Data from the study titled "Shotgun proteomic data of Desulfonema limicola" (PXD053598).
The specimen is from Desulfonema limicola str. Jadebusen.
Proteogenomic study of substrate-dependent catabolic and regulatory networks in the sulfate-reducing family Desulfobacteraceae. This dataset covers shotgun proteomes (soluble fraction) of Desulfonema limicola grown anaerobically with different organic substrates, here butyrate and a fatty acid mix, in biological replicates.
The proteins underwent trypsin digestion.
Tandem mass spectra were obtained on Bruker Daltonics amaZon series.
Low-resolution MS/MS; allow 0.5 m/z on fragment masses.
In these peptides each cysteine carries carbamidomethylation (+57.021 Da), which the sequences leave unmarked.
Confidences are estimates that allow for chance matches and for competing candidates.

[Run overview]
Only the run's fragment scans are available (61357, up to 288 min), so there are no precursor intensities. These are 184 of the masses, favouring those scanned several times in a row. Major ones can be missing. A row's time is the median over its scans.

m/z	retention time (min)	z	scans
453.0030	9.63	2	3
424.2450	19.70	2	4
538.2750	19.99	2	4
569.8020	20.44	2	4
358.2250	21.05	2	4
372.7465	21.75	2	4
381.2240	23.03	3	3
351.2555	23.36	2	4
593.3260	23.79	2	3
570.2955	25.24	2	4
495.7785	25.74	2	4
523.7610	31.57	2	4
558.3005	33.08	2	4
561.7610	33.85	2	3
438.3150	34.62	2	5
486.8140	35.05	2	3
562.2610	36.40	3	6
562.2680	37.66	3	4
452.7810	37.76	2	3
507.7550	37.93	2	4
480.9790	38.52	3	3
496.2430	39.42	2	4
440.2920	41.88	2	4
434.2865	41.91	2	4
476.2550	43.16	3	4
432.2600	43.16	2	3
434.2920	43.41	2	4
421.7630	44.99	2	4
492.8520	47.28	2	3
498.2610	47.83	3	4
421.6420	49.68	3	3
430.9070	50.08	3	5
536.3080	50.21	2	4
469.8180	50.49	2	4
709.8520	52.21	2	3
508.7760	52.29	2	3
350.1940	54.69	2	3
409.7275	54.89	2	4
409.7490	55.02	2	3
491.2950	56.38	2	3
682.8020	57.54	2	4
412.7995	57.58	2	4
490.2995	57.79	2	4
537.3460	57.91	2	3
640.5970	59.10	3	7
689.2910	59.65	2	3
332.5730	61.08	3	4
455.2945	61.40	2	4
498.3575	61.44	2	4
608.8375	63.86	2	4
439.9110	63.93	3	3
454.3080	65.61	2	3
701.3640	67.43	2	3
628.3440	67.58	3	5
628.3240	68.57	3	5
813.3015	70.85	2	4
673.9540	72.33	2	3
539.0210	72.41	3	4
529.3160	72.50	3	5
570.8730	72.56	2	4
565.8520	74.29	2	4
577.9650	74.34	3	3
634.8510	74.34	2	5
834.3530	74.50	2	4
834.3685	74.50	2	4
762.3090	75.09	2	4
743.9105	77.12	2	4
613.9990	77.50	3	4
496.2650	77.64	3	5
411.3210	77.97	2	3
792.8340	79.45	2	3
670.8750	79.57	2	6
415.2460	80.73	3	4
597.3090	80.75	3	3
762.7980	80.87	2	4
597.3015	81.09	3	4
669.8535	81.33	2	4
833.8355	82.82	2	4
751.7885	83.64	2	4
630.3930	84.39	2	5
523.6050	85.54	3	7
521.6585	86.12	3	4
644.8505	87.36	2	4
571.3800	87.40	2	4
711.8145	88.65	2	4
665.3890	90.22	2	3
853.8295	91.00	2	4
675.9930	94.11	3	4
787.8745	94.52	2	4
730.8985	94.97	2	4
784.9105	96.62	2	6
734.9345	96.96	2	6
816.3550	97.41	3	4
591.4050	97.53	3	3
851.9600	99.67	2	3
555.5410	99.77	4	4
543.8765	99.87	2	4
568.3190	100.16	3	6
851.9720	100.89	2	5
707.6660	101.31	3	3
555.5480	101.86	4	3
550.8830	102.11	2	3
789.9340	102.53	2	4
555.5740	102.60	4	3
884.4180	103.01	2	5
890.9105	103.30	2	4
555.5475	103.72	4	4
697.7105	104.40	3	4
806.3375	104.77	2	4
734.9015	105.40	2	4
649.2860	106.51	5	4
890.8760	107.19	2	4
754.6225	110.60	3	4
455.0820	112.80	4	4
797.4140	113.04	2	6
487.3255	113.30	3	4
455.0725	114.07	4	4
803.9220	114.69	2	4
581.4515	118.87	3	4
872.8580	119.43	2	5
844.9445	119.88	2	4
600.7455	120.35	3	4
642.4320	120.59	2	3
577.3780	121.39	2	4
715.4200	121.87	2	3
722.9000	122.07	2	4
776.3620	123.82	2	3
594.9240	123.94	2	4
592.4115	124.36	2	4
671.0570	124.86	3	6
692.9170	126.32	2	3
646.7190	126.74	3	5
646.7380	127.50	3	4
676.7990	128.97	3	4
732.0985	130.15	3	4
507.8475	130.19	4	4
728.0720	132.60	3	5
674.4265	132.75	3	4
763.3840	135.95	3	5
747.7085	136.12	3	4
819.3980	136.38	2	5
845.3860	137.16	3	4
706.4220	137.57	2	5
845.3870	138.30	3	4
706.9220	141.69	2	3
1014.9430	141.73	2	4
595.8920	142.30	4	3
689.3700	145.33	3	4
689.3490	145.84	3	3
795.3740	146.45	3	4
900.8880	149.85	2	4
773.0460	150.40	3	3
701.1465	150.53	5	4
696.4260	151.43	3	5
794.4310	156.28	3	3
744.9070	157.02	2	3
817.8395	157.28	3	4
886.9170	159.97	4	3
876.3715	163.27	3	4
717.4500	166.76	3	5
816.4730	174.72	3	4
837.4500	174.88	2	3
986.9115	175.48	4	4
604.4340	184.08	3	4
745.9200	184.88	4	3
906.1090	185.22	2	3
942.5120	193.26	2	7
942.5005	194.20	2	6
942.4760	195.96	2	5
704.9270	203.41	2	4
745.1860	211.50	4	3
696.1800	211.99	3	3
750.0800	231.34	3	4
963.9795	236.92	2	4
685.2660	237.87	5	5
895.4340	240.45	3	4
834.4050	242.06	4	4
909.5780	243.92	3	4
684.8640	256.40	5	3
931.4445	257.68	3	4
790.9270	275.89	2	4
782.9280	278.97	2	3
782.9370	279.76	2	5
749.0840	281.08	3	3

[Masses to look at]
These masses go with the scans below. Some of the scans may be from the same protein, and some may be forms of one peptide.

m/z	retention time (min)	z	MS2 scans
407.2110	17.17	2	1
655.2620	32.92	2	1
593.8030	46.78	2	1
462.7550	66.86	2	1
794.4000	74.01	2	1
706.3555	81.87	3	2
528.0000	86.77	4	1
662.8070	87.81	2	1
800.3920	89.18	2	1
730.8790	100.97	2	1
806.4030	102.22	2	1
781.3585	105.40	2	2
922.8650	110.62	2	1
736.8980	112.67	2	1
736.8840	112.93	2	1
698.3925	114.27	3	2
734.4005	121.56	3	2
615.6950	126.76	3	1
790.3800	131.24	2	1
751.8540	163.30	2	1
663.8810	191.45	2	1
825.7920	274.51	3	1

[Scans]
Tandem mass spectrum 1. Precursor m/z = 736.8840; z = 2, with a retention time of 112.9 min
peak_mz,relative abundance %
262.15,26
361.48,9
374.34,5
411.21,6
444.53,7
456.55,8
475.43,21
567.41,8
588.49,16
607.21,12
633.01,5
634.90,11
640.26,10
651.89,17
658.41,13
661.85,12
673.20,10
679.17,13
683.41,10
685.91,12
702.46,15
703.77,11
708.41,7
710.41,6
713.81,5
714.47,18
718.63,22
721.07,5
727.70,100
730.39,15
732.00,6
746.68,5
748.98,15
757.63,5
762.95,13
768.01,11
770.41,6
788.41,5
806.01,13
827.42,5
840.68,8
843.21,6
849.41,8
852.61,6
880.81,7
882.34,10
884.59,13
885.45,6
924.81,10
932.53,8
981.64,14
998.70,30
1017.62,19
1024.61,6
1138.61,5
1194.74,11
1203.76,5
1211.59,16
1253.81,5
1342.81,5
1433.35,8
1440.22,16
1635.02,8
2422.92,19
Annotation: 262.15: y2, 361.48: y3, 475.43: y4, 588.49: y5, 702.46: y6, 1017.62: y9, 1203.76: y11, 651.89: y12(2+), 708.41: y13(2+), 456.55: b5, 658.41: b7, 998.70: b10, 1211.59: b12, 640.26: b7-H2O, 981.64: b10-NH3, 1194.74: b12-NH3, 727.70: prec-H2O(2+)
Top hit: GLVDASDLNLNVSR (0.99)
Protein: Chaperone protein HtpG (htpG, A0A975B3S0)

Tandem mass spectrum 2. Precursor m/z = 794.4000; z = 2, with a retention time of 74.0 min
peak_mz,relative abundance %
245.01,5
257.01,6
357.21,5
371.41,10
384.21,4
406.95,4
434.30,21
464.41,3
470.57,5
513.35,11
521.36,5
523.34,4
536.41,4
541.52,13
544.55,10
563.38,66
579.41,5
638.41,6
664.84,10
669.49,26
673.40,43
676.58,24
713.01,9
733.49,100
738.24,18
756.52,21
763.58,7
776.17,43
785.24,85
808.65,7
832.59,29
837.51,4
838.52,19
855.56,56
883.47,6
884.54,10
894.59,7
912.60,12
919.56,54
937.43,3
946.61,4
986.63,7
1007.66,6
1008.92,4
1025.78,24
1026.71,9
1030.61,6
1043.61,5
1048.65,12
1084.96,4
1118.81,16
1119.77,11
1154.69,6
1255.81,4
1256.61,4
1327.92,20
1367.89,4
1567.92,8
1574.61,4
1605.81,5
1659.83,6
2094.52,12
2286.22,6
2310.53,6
Annotation: 434.30: y4, 563.38: y5, 676.58: y6, 733.49: y7, 832.59: y8, 919.56: y9, 1118.81: y11, 673.40: y13(2+), 738.24: y14(2+), 371.41: b3, 470.57: b4, 541.52: b5, 669.49: b6, 756.52: b7, 855.56: b8, 912.60: b9, 1025.78: b10, 1154.69: b11, 1255.81: b12, 1030.61: y10-NH3, 523.34: b5-H2O, 837.51: b8-H2O, 838.52: b8-NH3, 894.59: b9-H2O, 1007.66: b10-H2O, 1367.89: b13-NH3, 513.35: a5, 884.54: a9, 785.24: prec-H2O(2+), 1026.71: b10 isotope, 1119.77: y11 isotope
Top hit: LEQVAQSVGIETEGK (0.99)
Protein: Carbon monoxide dehydrogenase (cdhA, A0A975B5C7)

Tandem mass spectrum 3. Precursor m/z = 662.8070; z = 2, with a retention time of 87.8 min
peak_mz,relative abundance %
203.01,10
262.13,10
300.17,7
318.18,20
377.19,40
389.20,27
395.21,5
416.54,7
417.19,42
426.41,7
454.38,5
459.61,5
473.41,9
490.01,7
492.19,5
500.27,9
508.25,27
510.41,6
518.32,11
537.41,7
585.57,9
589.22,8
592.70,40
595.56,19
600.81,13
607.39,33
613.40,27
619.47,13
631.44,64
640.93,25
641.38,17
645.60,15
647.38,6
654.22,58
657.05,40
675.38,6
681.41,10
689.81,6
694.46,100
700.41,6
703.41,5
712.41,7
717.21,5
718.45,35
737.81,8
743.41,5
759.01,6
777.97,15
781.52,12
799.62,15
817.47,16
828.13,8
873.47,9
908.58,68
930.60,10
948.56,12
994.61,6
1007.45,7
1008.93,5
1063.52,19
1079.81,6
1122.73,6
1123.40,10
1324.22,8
Annotation: 262.13: y2, 377.19: y3, 508.25: y4, 607.39: y5, 694.46: y6, 908.58: y8, 1122.73: y10, 318.18: b3, 417.19: b4, 518.32: b5, 631.44: b6, 718.45: b7, 817.47: b8, 948.56: b9, 1063.52: b10, 300.17: b3-H2O, 500.27: b5-H2O, 613.40: b6-H2O, 700.41: b7-H2O, 930.60: b9-H2O, 389.20: a4, 654.22: prec-H2O(2+)
Top hit: DSDVTLSVMDDK (0.99)
Protein: Uncharacterized protein (dnl_28460, A0A975B8D1)

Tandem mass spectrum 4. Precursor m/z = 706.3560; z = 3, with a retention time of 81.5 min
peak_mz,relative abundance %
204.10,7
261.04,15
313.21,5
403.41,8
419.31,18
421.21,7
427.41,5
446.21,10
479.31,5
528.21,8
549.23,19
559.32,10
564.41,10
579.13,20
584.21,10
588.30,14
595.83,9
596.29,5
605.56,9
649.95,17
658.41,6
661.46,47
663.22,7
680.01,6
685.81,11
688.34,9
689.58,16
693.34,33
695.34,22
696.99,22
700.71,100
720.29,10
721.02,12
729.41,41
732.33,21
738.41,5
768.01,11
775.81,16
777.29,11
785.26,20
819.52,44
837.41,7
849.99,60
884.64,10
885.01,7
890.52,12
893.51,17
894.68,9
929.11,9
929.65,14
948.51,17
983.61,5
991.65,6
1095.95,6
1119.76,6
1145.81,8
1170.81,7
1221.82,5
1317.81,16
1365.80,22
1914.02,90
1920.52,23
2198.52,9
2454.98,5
Annotation: 204.10: y2, 261.04: y3, 419.31: y5, 661.46: y7, 732.33: y8, 819.52: y9, 890.52: y10, 991.65: y11, 595.83: y13(2+), 696.99: y15(2+), 528.21: b10(2+), 649.95: b13(2+), 693.34: b14(2+), 785.26: b16(2+), 849.99: b17(2+), 893.51: b18(2+), 929.11: b19(2+), 1914.02: b20, 605.56: b12-H2O(2+), 884.64: b18-H2O(2+), 948.51: b20-H2O(2+), 720.29: b15-H2O(2+) or b15-NH3(2+), 700.71: prec-H2O(3+)
Top hit: KPEVTIGSDQATASAIESAGGK (0.99)
Protein: Glyxalase domain-containing protein (dnl_24460, A0A975B792)

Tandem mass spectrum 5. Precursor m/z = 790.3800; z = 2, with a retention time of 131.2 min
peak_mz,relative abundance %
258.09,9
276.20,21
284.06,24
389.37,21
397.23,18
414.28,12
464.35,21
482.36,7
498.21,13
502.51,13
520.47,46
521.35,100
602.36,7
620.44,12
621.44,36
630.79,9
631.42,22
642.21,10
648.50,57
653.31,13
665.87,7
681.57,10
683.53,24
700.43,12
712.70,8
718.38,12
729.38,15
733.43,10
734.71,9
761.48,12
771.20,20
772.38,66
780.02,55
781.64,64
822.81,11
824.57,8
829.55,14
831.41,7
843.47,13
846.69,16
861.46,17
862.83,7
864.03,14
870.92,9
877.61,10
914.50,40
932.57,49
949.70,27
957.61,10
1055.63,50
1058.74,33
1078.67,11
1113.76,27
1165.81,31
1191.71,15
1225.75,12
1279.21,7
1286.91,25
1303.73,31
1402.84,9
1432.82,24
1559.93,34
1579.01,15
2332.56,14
Annotation: 276.20: y2, 389.37: y3, 520.47: y4, 648.50: y5, 761.48: y6, 949.70: y8, 1078.67: y9, 1165.81: y10, 683.53: y12(2+), 502.51: b5, 631.42: b6, 718.38: b7, 932.57: b9, 1191.71: b11, 397.23: b4-H2O, 700.43: b7-H2O, 914.50: b9-H2O, 781.64: prec-H2O(2+)
Top hit: DVSISESTIQMLEK (0.99)
Protein: Carbon monoxide dehydrogenase (cdhA, A0A975B5C7)

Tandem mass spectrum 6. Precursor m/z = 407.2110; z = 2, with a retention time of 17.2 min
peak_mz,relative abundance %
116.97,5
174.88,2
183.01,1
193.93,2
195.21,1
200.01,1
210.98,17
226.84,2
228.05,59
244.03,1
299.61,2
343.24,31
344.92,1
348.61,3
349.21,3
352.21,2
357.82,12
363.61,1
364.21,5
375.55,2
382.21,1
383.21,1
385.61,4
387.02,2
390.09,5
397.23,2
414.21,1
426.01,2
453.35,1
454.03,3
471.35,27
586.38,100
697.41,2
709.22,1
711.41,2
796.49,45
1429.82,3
Annotation: 471.35: y5, 586.38: y6, 357.82: y7(2+), 228.05: b2, 348.61: y7-H2O(2+), 210.98: b2-NH3, 382.21: b4-H2O, 383.21: b4-NH3, 343.24: y3 or b3
Top hit: VQDGAPAR (0.98)
Protein: Uncharacterized protein (dnl_28460, A0A975B8D1)

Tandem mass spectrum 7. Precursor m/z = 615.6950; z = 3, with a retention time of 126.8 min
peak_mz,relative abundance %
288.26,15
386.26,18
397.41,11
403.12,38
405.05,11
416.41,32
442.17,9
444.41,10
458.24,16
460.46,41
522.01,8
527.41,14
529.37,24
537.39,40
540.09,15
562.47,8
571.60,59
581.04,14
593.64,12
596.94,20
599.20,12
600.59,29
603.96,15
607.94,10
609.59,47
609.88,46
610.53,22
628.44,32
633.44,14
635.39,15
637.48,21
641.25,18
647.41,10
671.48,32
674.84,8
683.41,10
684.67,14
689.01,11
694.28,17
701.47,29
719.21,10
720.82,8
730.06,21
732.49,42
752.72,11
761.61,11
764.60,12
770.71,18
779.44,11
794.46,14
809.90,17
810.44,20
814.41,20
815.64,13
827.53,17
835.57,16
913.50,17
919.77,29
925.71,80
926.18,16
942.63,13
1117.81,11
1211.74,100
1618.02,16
Annotation: 288.26: y2, 458.24: y4, 571.60: y5, 684.67: y6, 925.71: y9, 527.41: y10(2+), 1618.02: y15, 809.90: y15(2+), 919.77: b8, 460.46: b8(2+), 537.39: b10(2+), 581.04: b11(2+), 637.48: b12(2+), 694.28: b13(2+), 779.44: b15(2+), 835.57: b16(2+), 628.44: b12-H2O(2+), 609.59: prec-H2O(3+)
Top hit: IIIEHQGQPGSIIAVLR via the M+1 peak (0.65); or IIIEHQ[Deamidated]GQPGSIIAVLR (0.25); or IIIEHQGQ[Deamidated]PGSIIAVLR (0.10)
Protein: NADH-quinone oxidoreductase, subunit E (nuoE1, A0A975B698)

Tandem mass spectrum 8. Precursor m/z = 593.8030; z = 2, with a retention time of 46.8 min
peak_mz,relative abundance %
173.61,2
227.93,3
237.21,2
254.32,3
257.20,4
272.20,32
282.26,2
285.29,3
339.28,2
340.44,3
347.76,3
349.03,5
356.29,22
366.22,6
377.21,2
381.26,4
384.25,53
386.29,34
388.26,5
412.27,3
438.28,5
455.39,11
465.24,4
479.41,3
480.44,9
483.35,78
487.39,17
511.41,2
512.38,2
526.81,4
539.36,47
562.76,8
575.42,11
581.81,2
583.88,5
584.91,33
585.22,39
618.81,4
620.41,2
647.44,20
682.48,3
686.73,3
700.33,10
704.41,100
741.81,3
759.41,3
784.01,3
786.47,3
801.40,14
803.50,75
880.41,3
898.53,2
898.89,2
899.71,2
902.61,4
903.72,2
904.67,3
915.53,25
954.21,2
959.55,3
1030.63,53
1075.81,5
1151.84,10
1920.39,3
Annotation: 272.20: y2, 386.29: y3, 487.39: y4, 647.44: y5, 704.41: y6, 803.50: y7, 902.61: y8, 959.55: y9, 480.44: y9(2+), 1030.63: y10, 285.29: b4, 384.25: b5, 483.35: b6, 700.33: b8, 801.40: b9, 915.53: b10, 254.32: y2-H2O, 786.47: y7-NH3, 366.22: b5-H2O, 465.24: b6-H2O, 682.48: b8-H2O, 898.53: b10-NH3, 257.20: a4, 356.29: a5, 455.39: a6, 585.22: prec-H2O(2+), 903.72: y8 isotope
Top hit: GVAGVVGCTNPR (0.99)
Protein: Carbon monoxide dehydrogenase (cdhA, A0A975B5C7)

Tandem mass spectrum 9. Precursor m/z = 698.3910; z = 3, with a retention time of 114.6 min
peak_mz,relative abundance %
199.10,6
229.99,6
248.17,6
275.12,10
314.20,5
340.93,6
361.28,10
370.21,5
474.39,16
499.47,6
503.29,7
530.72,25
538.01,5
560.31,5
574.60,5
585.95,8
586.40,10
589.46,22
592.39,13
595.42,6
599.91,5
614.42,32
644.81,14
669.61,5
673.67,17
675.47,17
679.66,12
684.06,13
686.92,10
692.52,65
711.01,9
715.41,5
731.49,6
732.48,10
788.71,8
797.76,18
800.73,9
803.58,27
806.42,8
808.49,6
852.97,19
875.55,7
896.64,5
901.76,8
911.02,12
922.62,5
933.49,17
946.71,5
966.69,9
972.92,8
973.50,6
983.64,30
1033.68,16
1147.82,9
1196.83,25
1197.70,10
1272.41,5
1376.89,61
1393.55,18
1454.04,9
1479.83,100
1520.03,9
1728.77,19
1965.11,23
Annotation: 275.12: y3, 503.29: y5, 560.31: y6, 875.55: y9, 946.71: y10, 1033.68: y11, 585.95: y12(2+), 684.06: y14(2+), 1479.83: y15, 797.76: y16(2+), 933.49: y19(2+), 1965.11: y20, 499.47: b5, 614.42: b6, 1147.82: b11, 574.60: b11(2+), 711.01: b14(2+), 731.49: y15-H2O(2+), 692.52: prec-H2O(3+)
Top hit: KVASIDIPVHSASDLGIDAGK (0.99)
Protein: Electron transfer flavoprotein, subunit beta (etfB1, A0A975B9Z9)

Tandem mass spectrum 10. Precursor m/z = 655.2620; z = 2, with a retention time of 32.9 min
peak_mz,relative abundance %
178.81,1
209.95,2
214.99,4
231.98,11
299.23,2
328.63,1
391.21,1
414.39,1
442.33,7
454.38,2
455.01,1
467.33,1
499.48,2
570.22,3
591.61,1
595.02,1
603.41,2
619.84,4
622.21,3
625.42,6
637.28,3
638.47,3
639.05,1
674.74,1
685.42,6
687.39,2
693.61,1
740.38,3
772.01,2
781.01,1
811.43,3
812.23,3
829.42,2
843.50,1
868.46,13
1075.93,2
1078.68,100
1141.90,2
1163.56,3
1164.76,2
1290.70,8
Annotation: 467.33: y3, 625.42: y5, 740.38: y6, 811.43: y7, 868.46: y8, 1078.68: y10, 619.84: y11(2+), 231.98: b2, 442.33: b4, 685.42: b7, 843.50: b9, 1163.56: b11, 1164.76: b11 isotope
Top hit: ACPIGADSACCK (0.99)
Protein: Carbon monoxide dehydrogenase (cdhA, A0A975B5C7)

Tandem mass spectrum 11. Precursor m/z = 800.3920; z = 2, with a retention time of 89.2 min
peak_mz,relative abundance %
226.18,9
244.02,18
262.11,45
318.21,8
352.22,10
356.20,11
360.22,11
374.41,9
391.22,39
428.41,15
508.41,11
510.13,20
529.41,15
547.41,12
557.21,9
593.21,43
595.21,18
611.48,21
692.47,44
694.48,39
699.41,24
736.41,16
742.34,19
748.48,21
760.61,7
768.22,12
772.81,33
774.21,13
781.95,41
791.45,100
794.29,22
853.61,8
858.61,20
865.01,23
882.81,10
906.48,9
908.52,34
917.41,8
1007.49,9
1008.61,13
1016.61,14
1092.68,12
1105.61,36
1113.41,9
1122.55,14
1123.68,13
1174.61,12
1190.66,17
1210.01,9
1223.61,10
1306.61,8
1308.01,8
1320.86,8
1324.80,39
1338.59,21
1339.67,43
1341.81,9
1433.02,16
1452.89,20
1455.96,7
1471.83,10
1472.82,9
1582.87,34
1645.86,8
Compared with scan 3, this peptide measures about 275.17 Da heavier. Shared peaks include that scan's y2, y4, y6, y8 and y10. Moved by the same mass: scan 3's b3 to 593.21 (b5 here), b4 to 692.47 (b6 here), b6 to 906.48 (b8 here), b8 to 1092.68 (b10 here), b9 to 1223.61 (b11 here).
Annotation: 262.11: y2, 508.41: y4, 694.48: y6, 908.52: y8, 1007.49: y9, 1122.55: y10, 1324.80: y12, 1452.89: y13, 391.22: b3, 593.21: b5, 692.47: b6, 906.48: b8, 1092.68: b10, 1223.61: b11, 1338.59: b12, 360.22: y3-NH3, 1105.61: y10-NH3, 1306.61: y12-H2O, 374.41: b3-NH3, 791.45: prec-H2O(2+)
Top hit: FKDSDVTLSVMDDK (0.99)
Protein: Uncharacterized protein (dnl_28460, A0A975B8D1)

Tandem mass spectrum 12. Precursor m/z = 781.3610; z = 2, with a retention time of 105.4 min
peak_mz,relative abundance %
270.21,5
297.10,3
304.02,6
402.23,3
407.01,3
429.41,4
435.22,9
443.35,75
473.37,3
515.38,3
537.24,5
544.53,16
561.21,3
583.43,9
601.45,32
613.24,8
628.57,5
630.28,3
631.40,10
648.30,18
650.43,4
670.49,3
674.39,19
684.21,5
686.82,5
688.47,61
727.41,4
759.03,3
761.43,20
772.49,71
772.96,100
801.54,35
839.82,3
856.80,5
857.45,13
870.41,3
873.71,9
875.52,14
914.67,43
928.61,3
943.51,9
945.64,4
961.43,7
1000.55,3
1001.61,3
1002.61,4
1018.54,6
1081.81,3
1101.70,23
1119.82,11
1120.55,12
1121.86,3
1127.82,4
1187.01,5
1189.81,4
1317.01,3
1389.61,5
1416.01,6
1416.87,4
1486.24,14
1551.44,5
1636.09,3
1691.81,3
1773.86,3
Annotation: nothing assigned
Top hit: none found

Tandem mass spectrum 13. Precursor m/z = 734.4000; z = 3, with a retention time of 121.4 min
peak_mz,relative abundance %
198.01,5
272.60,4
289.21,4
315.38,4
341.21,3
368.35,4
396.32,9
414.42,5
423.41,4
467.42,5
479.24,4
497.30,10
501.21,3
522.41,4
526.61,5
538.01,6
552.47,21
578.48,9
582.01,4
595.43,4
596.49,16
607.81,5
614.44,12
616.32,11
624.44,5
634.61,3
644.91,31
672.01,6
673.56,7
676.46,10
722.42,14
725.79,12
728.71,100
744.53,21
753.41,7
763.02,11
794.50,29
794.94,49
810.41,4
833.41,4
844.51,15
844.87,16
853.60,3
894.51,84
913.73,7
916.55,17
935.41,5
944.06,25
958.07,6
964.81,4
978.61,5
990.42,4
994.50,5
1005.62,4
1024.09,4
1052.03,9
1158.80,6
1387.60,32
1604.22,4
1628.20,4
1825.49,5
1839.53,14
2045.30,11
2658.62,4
Annotation: 272.60: y4(2+), 501.21: y8(2+), 616.32: y10(2+), 644.91: y11(2+), 1387.60: y12, 794.50: y14(2+), 894.51: y16(2+), 944.06: y17(2+), 994.50: y18(2+), 2045.30: y19, 1052.03: y20(2+), 315.38: b4, 414.42: b5, 614.44: b7, 913.73: b10, 396.32: b5-H2O, 596.49: b7-H2O, 497.30: b6-H2O or y13(3+), 728.71: prec-H2O(3+)
Top hit: VGGTVTVVTVGDDEAEEVLRR (0.99)
Protein: Electron transfer flavoprotein, subunit beta (etfB1, A0A975B9Z9)

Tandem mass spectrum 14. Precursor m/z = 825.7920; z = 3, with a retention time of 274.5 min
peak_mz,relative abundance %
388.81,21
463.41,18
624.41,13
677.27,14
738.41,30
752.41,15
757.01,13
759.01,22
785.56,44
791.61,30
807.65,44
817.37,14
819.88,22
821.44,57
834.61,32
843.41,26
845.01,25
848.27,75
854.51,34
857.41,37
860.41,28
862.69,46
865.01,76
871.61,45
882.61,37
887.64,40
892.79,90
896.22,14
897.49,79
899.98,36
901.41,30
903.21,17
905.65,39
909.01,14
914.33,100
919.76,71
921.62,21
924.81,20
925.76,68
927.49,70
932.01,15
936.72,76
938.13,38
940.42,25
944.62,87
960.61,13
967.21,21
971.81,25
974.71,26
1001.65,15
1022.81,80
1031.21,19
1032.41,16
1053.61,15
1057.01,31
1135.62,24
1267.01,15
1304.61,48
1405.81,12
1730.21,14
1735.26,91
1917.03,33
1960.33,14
Annotation: 862.69: y8, 738.41: y15(2+), 860.41: y17(2+), 938.13: y18(2+), 807.65: b16(2+), 1022.81: b20(2+), 854.51: b8-H2O, 819.88: prec-H2O(3+)
Top hit: M[Oxidation]AIGVLRN[Deamidated]KGAVDASLFLGLEGVK (0.25); or IIIELLDNAFKFSNPGSQVEIK (0.10); or something unlisted (0.65)
Protein: Phospho-2-dehydro-3-deoxyheptonate aldolase, Tyr-sensitive (aroF1, A0A975B3L3), if the peptide is right

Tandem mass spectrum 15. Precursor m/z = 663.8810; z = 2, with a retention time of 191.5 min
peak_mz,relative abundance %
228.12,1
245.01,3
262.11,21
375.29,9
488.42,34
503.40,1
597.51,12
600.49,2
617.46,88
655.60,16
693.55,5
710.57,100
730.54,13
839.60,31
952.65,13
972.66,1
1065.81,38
Annotation: 262.11: y2, 375.29: y3, 488.42: y4, 617.46: y5, 730.54: y6, 597.51: b5, 710.57: b6, 839.60: b7, 952.65: b8, 1065.81: b9, 245.01: y2-NH3, 600.49: y5-NH3, 693.55: b6-NH3
Top hit: NLQQLLEIINE (0.99)
Protein: Uncharacterized protein (dnl_28460, A0A975B8D1)

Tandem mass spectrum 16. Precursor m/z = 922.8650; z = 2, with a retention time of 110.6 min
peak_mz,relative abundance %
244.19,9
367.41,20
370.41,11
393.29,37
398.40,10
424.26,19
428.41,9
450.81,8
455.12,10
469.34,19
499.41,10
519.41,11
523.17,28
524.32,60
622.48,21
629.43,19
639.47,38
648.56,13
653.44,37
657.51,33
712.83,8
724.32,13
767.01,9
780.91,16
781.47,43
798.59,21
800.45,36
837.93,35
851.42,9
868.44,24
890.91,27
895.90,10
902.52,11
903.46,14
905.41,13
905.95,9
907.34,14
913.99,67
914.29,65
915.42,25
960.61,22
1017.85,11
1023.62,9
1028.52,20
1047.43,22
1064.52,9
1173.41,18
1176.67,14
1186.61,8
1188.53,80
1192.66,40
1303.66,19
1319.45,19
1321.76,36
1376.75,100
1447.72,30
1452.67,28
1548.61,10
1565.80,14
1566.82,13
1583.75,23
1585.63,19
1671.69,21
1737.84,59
Annotation: 393.29: y3, 524.32: y4, 653.44: y5, 781.47: y7, 868.44: y8, 1028.52: y9, 1188.53: y10, 1319.45: y11, 1376.75: y12, 1447.72: y13, 780.91: y14(2+), 837.93: y15(2+), 398.40: b4, 469.34: b5, 657.51: b7, 1064.52: b10, 1192.66: b12, 1321.76: b13, 1452.67: b14, 1583.75: b15, 244.19: y2-H2O, 851.42: y8-NH3, 639.47: b7-H2O, 800.45: b8-NH3, 1303.66: b13-H2O, 1565.80: b15-H2O, 370.41: a4, 629.43: a7, 724.32: y6 or y13(2+), 913.99: prec-H2O(2+), 1566.82: b15-H2O isotope
Top hit: GINLAGMCCSGAEMMSR (0.99)
Protein: Carbon monoxide dehydrogenase (cdhA, A0A975B5C7)

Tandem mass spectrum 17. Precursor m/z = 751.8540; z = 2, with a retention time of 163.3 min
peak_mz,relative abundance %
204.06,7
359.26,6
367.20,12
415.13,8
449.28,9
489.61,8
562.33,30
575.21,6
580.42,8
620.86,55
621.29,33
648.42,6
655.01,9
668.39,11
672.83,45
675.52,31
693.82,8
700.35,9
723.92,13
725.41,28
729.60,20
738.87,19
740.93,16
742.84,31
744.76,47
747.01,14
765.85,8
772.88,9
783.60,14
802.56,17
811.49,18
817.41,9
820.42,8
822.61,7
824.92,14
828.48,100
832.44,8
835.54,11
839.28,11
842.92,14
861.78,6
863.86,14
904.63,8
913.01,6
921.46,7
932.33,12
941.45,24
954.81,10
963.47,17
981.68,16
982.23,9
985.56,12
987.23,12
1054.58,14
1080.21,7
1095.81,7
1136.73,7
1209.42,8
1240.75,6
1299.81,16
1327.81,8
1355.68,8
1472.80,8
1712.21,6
Annotation: 204.06: y2, 367.20: y3, 668.39: y5, 828.48: y6, 415.13: y6(2+), 941.45: y7, 1054.58: y8, 1240.75: y9, 620.86: y9(2+), 449.28: b3, 562.33: b4, 675.52: b5, 835.54: b6, 1136.73: b8, 1299.81: b9, 811.49: y6-NH3, 817.41: b6-H2O, 742.84: prec-H2O(2+)
Top hit: YVWLLCWDYGK (0.99)
Protein: Uncharacterized protein (dnl_28460, A0A975B8D1)

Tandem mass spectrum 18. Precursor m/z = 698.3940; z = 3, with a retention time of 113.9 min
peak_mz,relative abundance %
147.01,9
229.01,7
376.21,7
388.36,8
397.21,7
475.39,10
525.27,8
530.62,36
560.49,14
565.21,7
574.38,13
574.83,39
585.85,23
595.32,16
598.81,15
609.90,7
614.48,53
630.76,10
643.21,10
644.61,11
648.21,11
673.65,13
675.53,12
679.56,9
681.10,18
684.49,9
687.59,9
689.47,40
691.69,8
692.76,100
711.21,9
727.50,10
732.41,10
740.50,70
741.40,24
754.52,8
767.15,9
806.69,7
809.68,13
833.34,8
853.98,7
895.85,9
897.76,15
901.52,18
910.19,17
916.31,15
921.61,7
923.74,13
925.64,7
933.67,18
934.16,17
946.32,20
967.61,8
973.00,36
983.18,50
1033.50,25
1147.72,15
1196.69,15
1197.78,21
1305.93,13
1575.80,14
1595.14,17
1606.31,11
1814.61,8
The same precursor as scan 9. Shared peaks include that scan's b6, b11, b11(2+), b14(2+), y6, y11, y12(2+) and y19(2+).
Annotation: 147.01: y1, 560.49: y6, 673.65: y7, 1033.50: y11, 585.85: y12(2+), 740.50: y15(2+), 933.67: y19(2+), 983.18: y20(2+), 614.48: b6, 727.50: b7, 923.74: b9, 530.62: b10(2+), 1147.72: b11, 574.38: b11(2+), 609.90: b12(2+), 1305.93: b13, 711.21: b14(2+), 910.19: b18(2+), 630.76: b19(3+), 806.69: b8-H2O, 565.21: b11-H2O(2+), 644.61: b13-H2O(2+), 692.76: prec-H2O(3+)
Top hit: KVASIDIPVHSASDLGIDAGK (0.99)
Protein: Electron transfer flavoprotein, subunit beta (etfB1, A0A975B9Z9)

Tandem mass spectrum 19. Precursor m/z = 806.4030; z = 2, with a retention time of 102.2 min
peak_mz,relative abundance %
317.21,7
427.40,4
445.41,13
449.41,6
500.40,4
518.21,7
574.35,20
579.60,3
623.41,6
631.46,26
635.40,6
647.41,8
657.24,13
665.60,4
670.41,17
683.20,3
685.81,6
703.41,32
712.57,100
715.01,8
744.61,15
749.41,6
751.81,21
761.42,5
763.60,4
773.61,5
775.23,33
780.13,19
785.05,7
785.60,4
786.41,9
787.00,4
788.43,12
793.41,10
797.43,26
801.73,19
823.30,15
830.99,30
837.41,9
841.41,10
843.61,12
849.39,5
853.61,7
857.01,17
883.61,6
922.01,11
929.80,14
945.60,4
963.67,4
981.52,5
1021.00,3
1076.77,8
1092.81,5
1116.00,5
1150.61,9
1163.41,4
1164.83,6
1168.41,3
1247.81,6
Annotation: 317.21: y3, 445.41: y4, 574.35: y5, 631.46: y6, 744.61: y7, 801.73: y8, 929.80: y9, 1076.77: y10, 712.57: y13(2+), 449.41: b4, 981.52: b9, 427.40: y4-H2O, 703.41: y13-H2O(2+), 665.60: b6-H2O, 793.41: b7-H2O, 963.67: b9-H2O, 1150.61: b11-NH3, 797.43: prec-H2O(2+)
Top hit: TSPYSFQGLGEQGLK (0.99)
Protein: Phospho-2-dehydro-3-deoxyheptonate aldolase, Tyr-sensitive (aroF1, A0A975B3L3)

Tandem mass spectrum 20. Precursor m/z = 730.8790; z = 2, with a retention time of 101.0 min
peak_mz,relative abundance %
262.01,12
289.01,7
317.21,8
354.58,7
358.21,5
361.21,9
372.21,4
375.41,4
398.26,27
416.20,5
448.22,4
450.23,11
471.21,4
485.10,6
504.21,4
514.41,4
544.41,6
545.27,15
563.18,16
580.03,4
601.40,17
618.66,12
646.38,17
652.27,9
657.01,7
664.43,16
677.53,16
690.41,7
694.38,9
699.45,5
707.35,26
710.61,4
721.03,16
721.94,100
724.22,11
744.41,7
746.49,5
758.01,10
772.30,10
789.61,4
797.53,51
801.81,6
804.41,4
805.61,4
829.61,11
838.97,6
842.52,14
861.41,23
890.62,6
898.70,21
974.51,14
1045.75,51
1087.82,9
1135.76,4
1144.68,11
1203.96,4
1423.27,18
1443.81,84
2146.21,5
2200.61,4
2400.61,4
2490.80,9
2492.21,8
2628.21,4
Annotation: 262.01: y2, 375.41: y3, 504.21: y4, 601.40: y5, 797.53: y7, 898.70: y8, 450.23: y8(2+), 1045.75: y9, 1144.68: y10, 317.21: b3, 416.20: b4, 563.18: b5, 664.43: b6, 358.21: y3-NH3, 514.41: y9-H2O(2+), 398.26: b4-H2O, 545.27: b5-H2O, 646.38: b6-H2O, 744.41: b7-NH3, 842.52: b8-H2O, 721.94: prec-H2O(2+)
Top hit: SQTVFTPVPEIDK (0.99)
Protein: CobQ/CobB/MinD/ParA nucleotide binding domain-containing protein (dnl_53010, A0A975BCZ2)

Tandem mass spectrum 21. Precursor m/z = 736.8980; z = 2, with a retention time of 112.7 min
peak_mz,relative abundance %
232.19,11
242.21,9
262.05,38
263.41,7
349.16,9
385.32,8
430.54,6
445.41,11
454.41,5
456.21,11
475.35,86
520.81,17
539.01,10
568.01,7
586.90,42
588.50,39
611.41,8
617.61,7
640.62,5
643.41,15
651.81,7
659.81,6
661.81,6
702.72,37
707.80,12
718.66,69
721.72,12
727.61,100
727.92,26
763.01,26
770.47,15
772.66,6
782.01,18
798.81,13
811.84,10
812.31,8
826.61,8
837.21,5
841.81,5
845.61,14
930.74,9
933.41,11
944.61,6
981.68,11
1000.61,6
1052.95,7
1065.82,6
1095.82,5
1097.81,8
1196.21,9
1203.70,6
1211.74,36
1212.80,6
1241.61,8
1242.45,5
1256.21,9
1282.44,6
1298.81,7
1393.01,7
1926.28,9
The same precursor as scan 1 and at about the same time. Shared peaks include scan 1's b5, b12, y2, y4, y5, y6, y11 and y12(2+).
Annotation: 262.05: y2, 475.35: y4, 588.50: y5, 702.72: y6, 930.74: y8, 1203.70: y11, 651.81: y12(2+), 385.32: b4, 456.21: b5, 1211.74: b12, 1298.81: b13, 1000.61: y9-NH3, 981.68: b10-NH3, 1095.82: b11-NH3, 242.21: a3, 727.61: prec-H2O(2+), 1212.80: b12 isotope
Top hit: GLVDASDLNLNVSR (0.99)
Protein: Chaperone protein HtpG (htpG, A0A975B3S0)

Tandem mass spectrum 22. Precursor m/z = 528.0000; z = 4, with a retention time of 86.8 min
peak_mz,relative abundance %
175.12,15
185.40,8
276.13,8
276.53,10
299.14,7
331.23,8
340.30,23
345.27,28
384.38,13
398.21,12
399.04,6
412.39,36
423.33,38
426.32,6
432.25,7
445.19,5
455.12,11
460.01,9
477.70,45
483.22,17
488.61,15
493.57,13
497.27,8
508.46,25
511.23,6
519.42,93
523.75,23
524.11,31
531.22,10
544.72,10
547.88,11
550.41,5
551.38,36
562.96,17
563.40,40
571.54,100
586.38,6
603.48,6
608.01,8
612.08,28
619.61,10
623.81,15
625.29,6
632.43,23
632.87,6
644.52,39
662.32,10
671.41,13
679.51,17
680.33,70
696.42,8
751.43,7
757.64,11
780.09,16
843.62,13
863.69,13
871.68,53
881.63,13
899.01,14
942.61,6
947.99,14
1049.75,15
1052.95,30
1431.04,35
Annotation: 175.12: y1, 276.13: y2, 423.33: y3, 551.38: y4, 679.51: y5, 340.30: y5(2+), 863.69: y7, 432.25: y7(2+), 508.46: b5, 751.43: b7, 623.81: b11(2+), 1431.04: b13, 477.70: b13(3+), 780.09: b14(2+), 563.40: b15(3+), 493.57: b9-H2O(2+), 523.75: prec-H2O(4+)
Top hit: THIGVDQDHENIAQQFTR (0.99)
Protein: Carbon monoxide dehydrogenase (cdhA, A0A975B5C7)

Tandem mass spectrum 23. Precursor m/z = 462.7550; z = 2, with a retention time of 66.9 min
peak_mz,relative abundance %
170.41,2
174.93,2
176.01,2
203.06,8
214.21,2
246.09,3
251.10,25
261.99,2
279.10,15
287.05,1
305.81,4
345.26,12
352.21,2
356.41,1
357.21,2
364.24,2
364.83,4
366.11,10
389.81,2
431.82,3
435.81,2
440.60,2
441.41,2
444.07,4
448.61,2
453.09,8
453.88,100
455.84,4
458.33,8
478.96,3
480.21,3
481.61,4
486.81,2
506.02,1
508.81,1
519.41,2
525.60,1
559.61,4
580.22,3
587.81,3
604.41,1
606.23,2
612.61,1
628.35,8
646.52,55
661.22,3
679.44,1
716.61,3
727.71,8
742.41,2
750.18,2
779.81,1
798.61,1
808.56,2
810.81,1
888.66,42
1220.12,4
Annotation: 174.93: y1, 246.09: y2, 345.26: y3, 458.33: y4, 646.52: y6, 279.10: b2, 366.11: b3, 580.22: b5, 441.41: y4-NH3, 628.35: y6-H2O, 661.22: b6-H2O, 251.10: a2, 453.88: prec-H2O(2+)
Top hit: FMSTIVAR (0.99)
Protein: Cytidylate kinase-like family protein (dnl_27390, A0A975B8A5)

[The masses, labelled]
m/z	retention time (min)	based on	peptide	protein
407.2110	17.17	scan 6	VQDGAPAR	Uncharacterized protein (A0A975B8D1)
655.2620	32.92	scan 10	ACPIGADSACCK	cdhA
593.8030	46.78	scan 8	GVAGVVGCTNPR	cdhA
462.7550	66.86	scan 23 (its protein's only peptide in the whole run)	FMSTIVAR	Cytidylate kinase-like family protein (A0A975B8A5) (rests on one peptide)
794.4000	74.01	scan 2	LEQVAQSVGIETEGK	cdhA
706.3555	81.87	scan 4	KPEVTIGSDQATASAIESAGGK	Glyxalase domain-containing protein (A0A975B792)
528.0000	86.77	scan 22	THIGVDQDHENIAQQFTR	cdhA
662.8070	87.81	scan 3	DSDVTLSVMDDK	Uncharacterized protein (A0A975B8D1)
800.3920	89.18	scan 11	FKDSDVTLSVMDDK	Uncharacterized protein (A0A975B8D1)
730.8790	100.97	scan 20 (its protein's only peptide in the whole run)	SQTVFTPVPEIDK	CobQ/CobB/MinD/ParA nucleotide binding domain-containing protein (A0A975BCZ2) (rests on one peptide)
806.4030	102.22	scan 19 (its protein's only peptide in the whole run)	TSPYSFQGLGEQGLK	aroF1 (rests on one peptide)
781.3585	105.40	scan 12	unlabelled	-
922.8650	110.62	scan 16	GINLAGMCCSGAEMMSR	cdhA
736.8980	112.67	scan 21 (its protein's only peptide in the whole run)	GLVDASDLNLNVSR	htpG (rests on one peptide)
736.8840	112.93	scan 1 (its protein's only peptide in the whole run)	GLVDASDLNLNVSR	htpG (rests on one peptide)
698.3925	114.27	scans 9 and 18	KVASIDIPVHSASDLGIDAGK	etfB1
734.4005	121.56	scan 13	VGGTVTVVTVGDDEAEEVLRR	etfB1
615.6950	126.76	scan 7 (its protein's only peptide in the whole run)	IIIEHQGQPGSIIAVLR via the M+1 peak (uncertain)	nuoE1 (rests on one peptide)
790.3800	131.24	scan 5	DVSISESTIQMLEK	cdhA
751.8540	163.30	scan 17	YVWLLCWDYGK	Uncharacterized protein (A0A975B8D1)
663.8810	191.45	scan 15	NLQQLLEIINE	Uncharacterized protein (A0A975B8D1)
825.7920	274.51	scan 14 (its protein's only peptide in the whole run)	M[Oxidation]AIGVLRN[Deamidated]KGAVDASLFLGLEGVK (only a guess)	aroF1, if the peptide is right (rests on one peptide)

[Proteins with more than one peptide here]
- Scans 2, 5, 8, 10, 16 and 22: 6 peptides of Carbon monoxide dehydrogenase (cdhA, A0A975B5C7). These scans cover residues 16-29, 47-58, 132-146, 205-222, 298-314 and 448-459 of its 654 residues.
- Scans 3, 6, 11, 15 and 17: 5 peptides of Uncharacterized protein (dnl_28460, A0A975B8D1). These scans cover residues 89-121 and 167-177 of its 177 residues.
- Scans 9, 13 and 18: 2 peptides of Electron transfer flavoprotein, subunit beta (etfB1, A0A975B9Z9). These scans cover residues 54-74 and 196-216 of its 263 residues.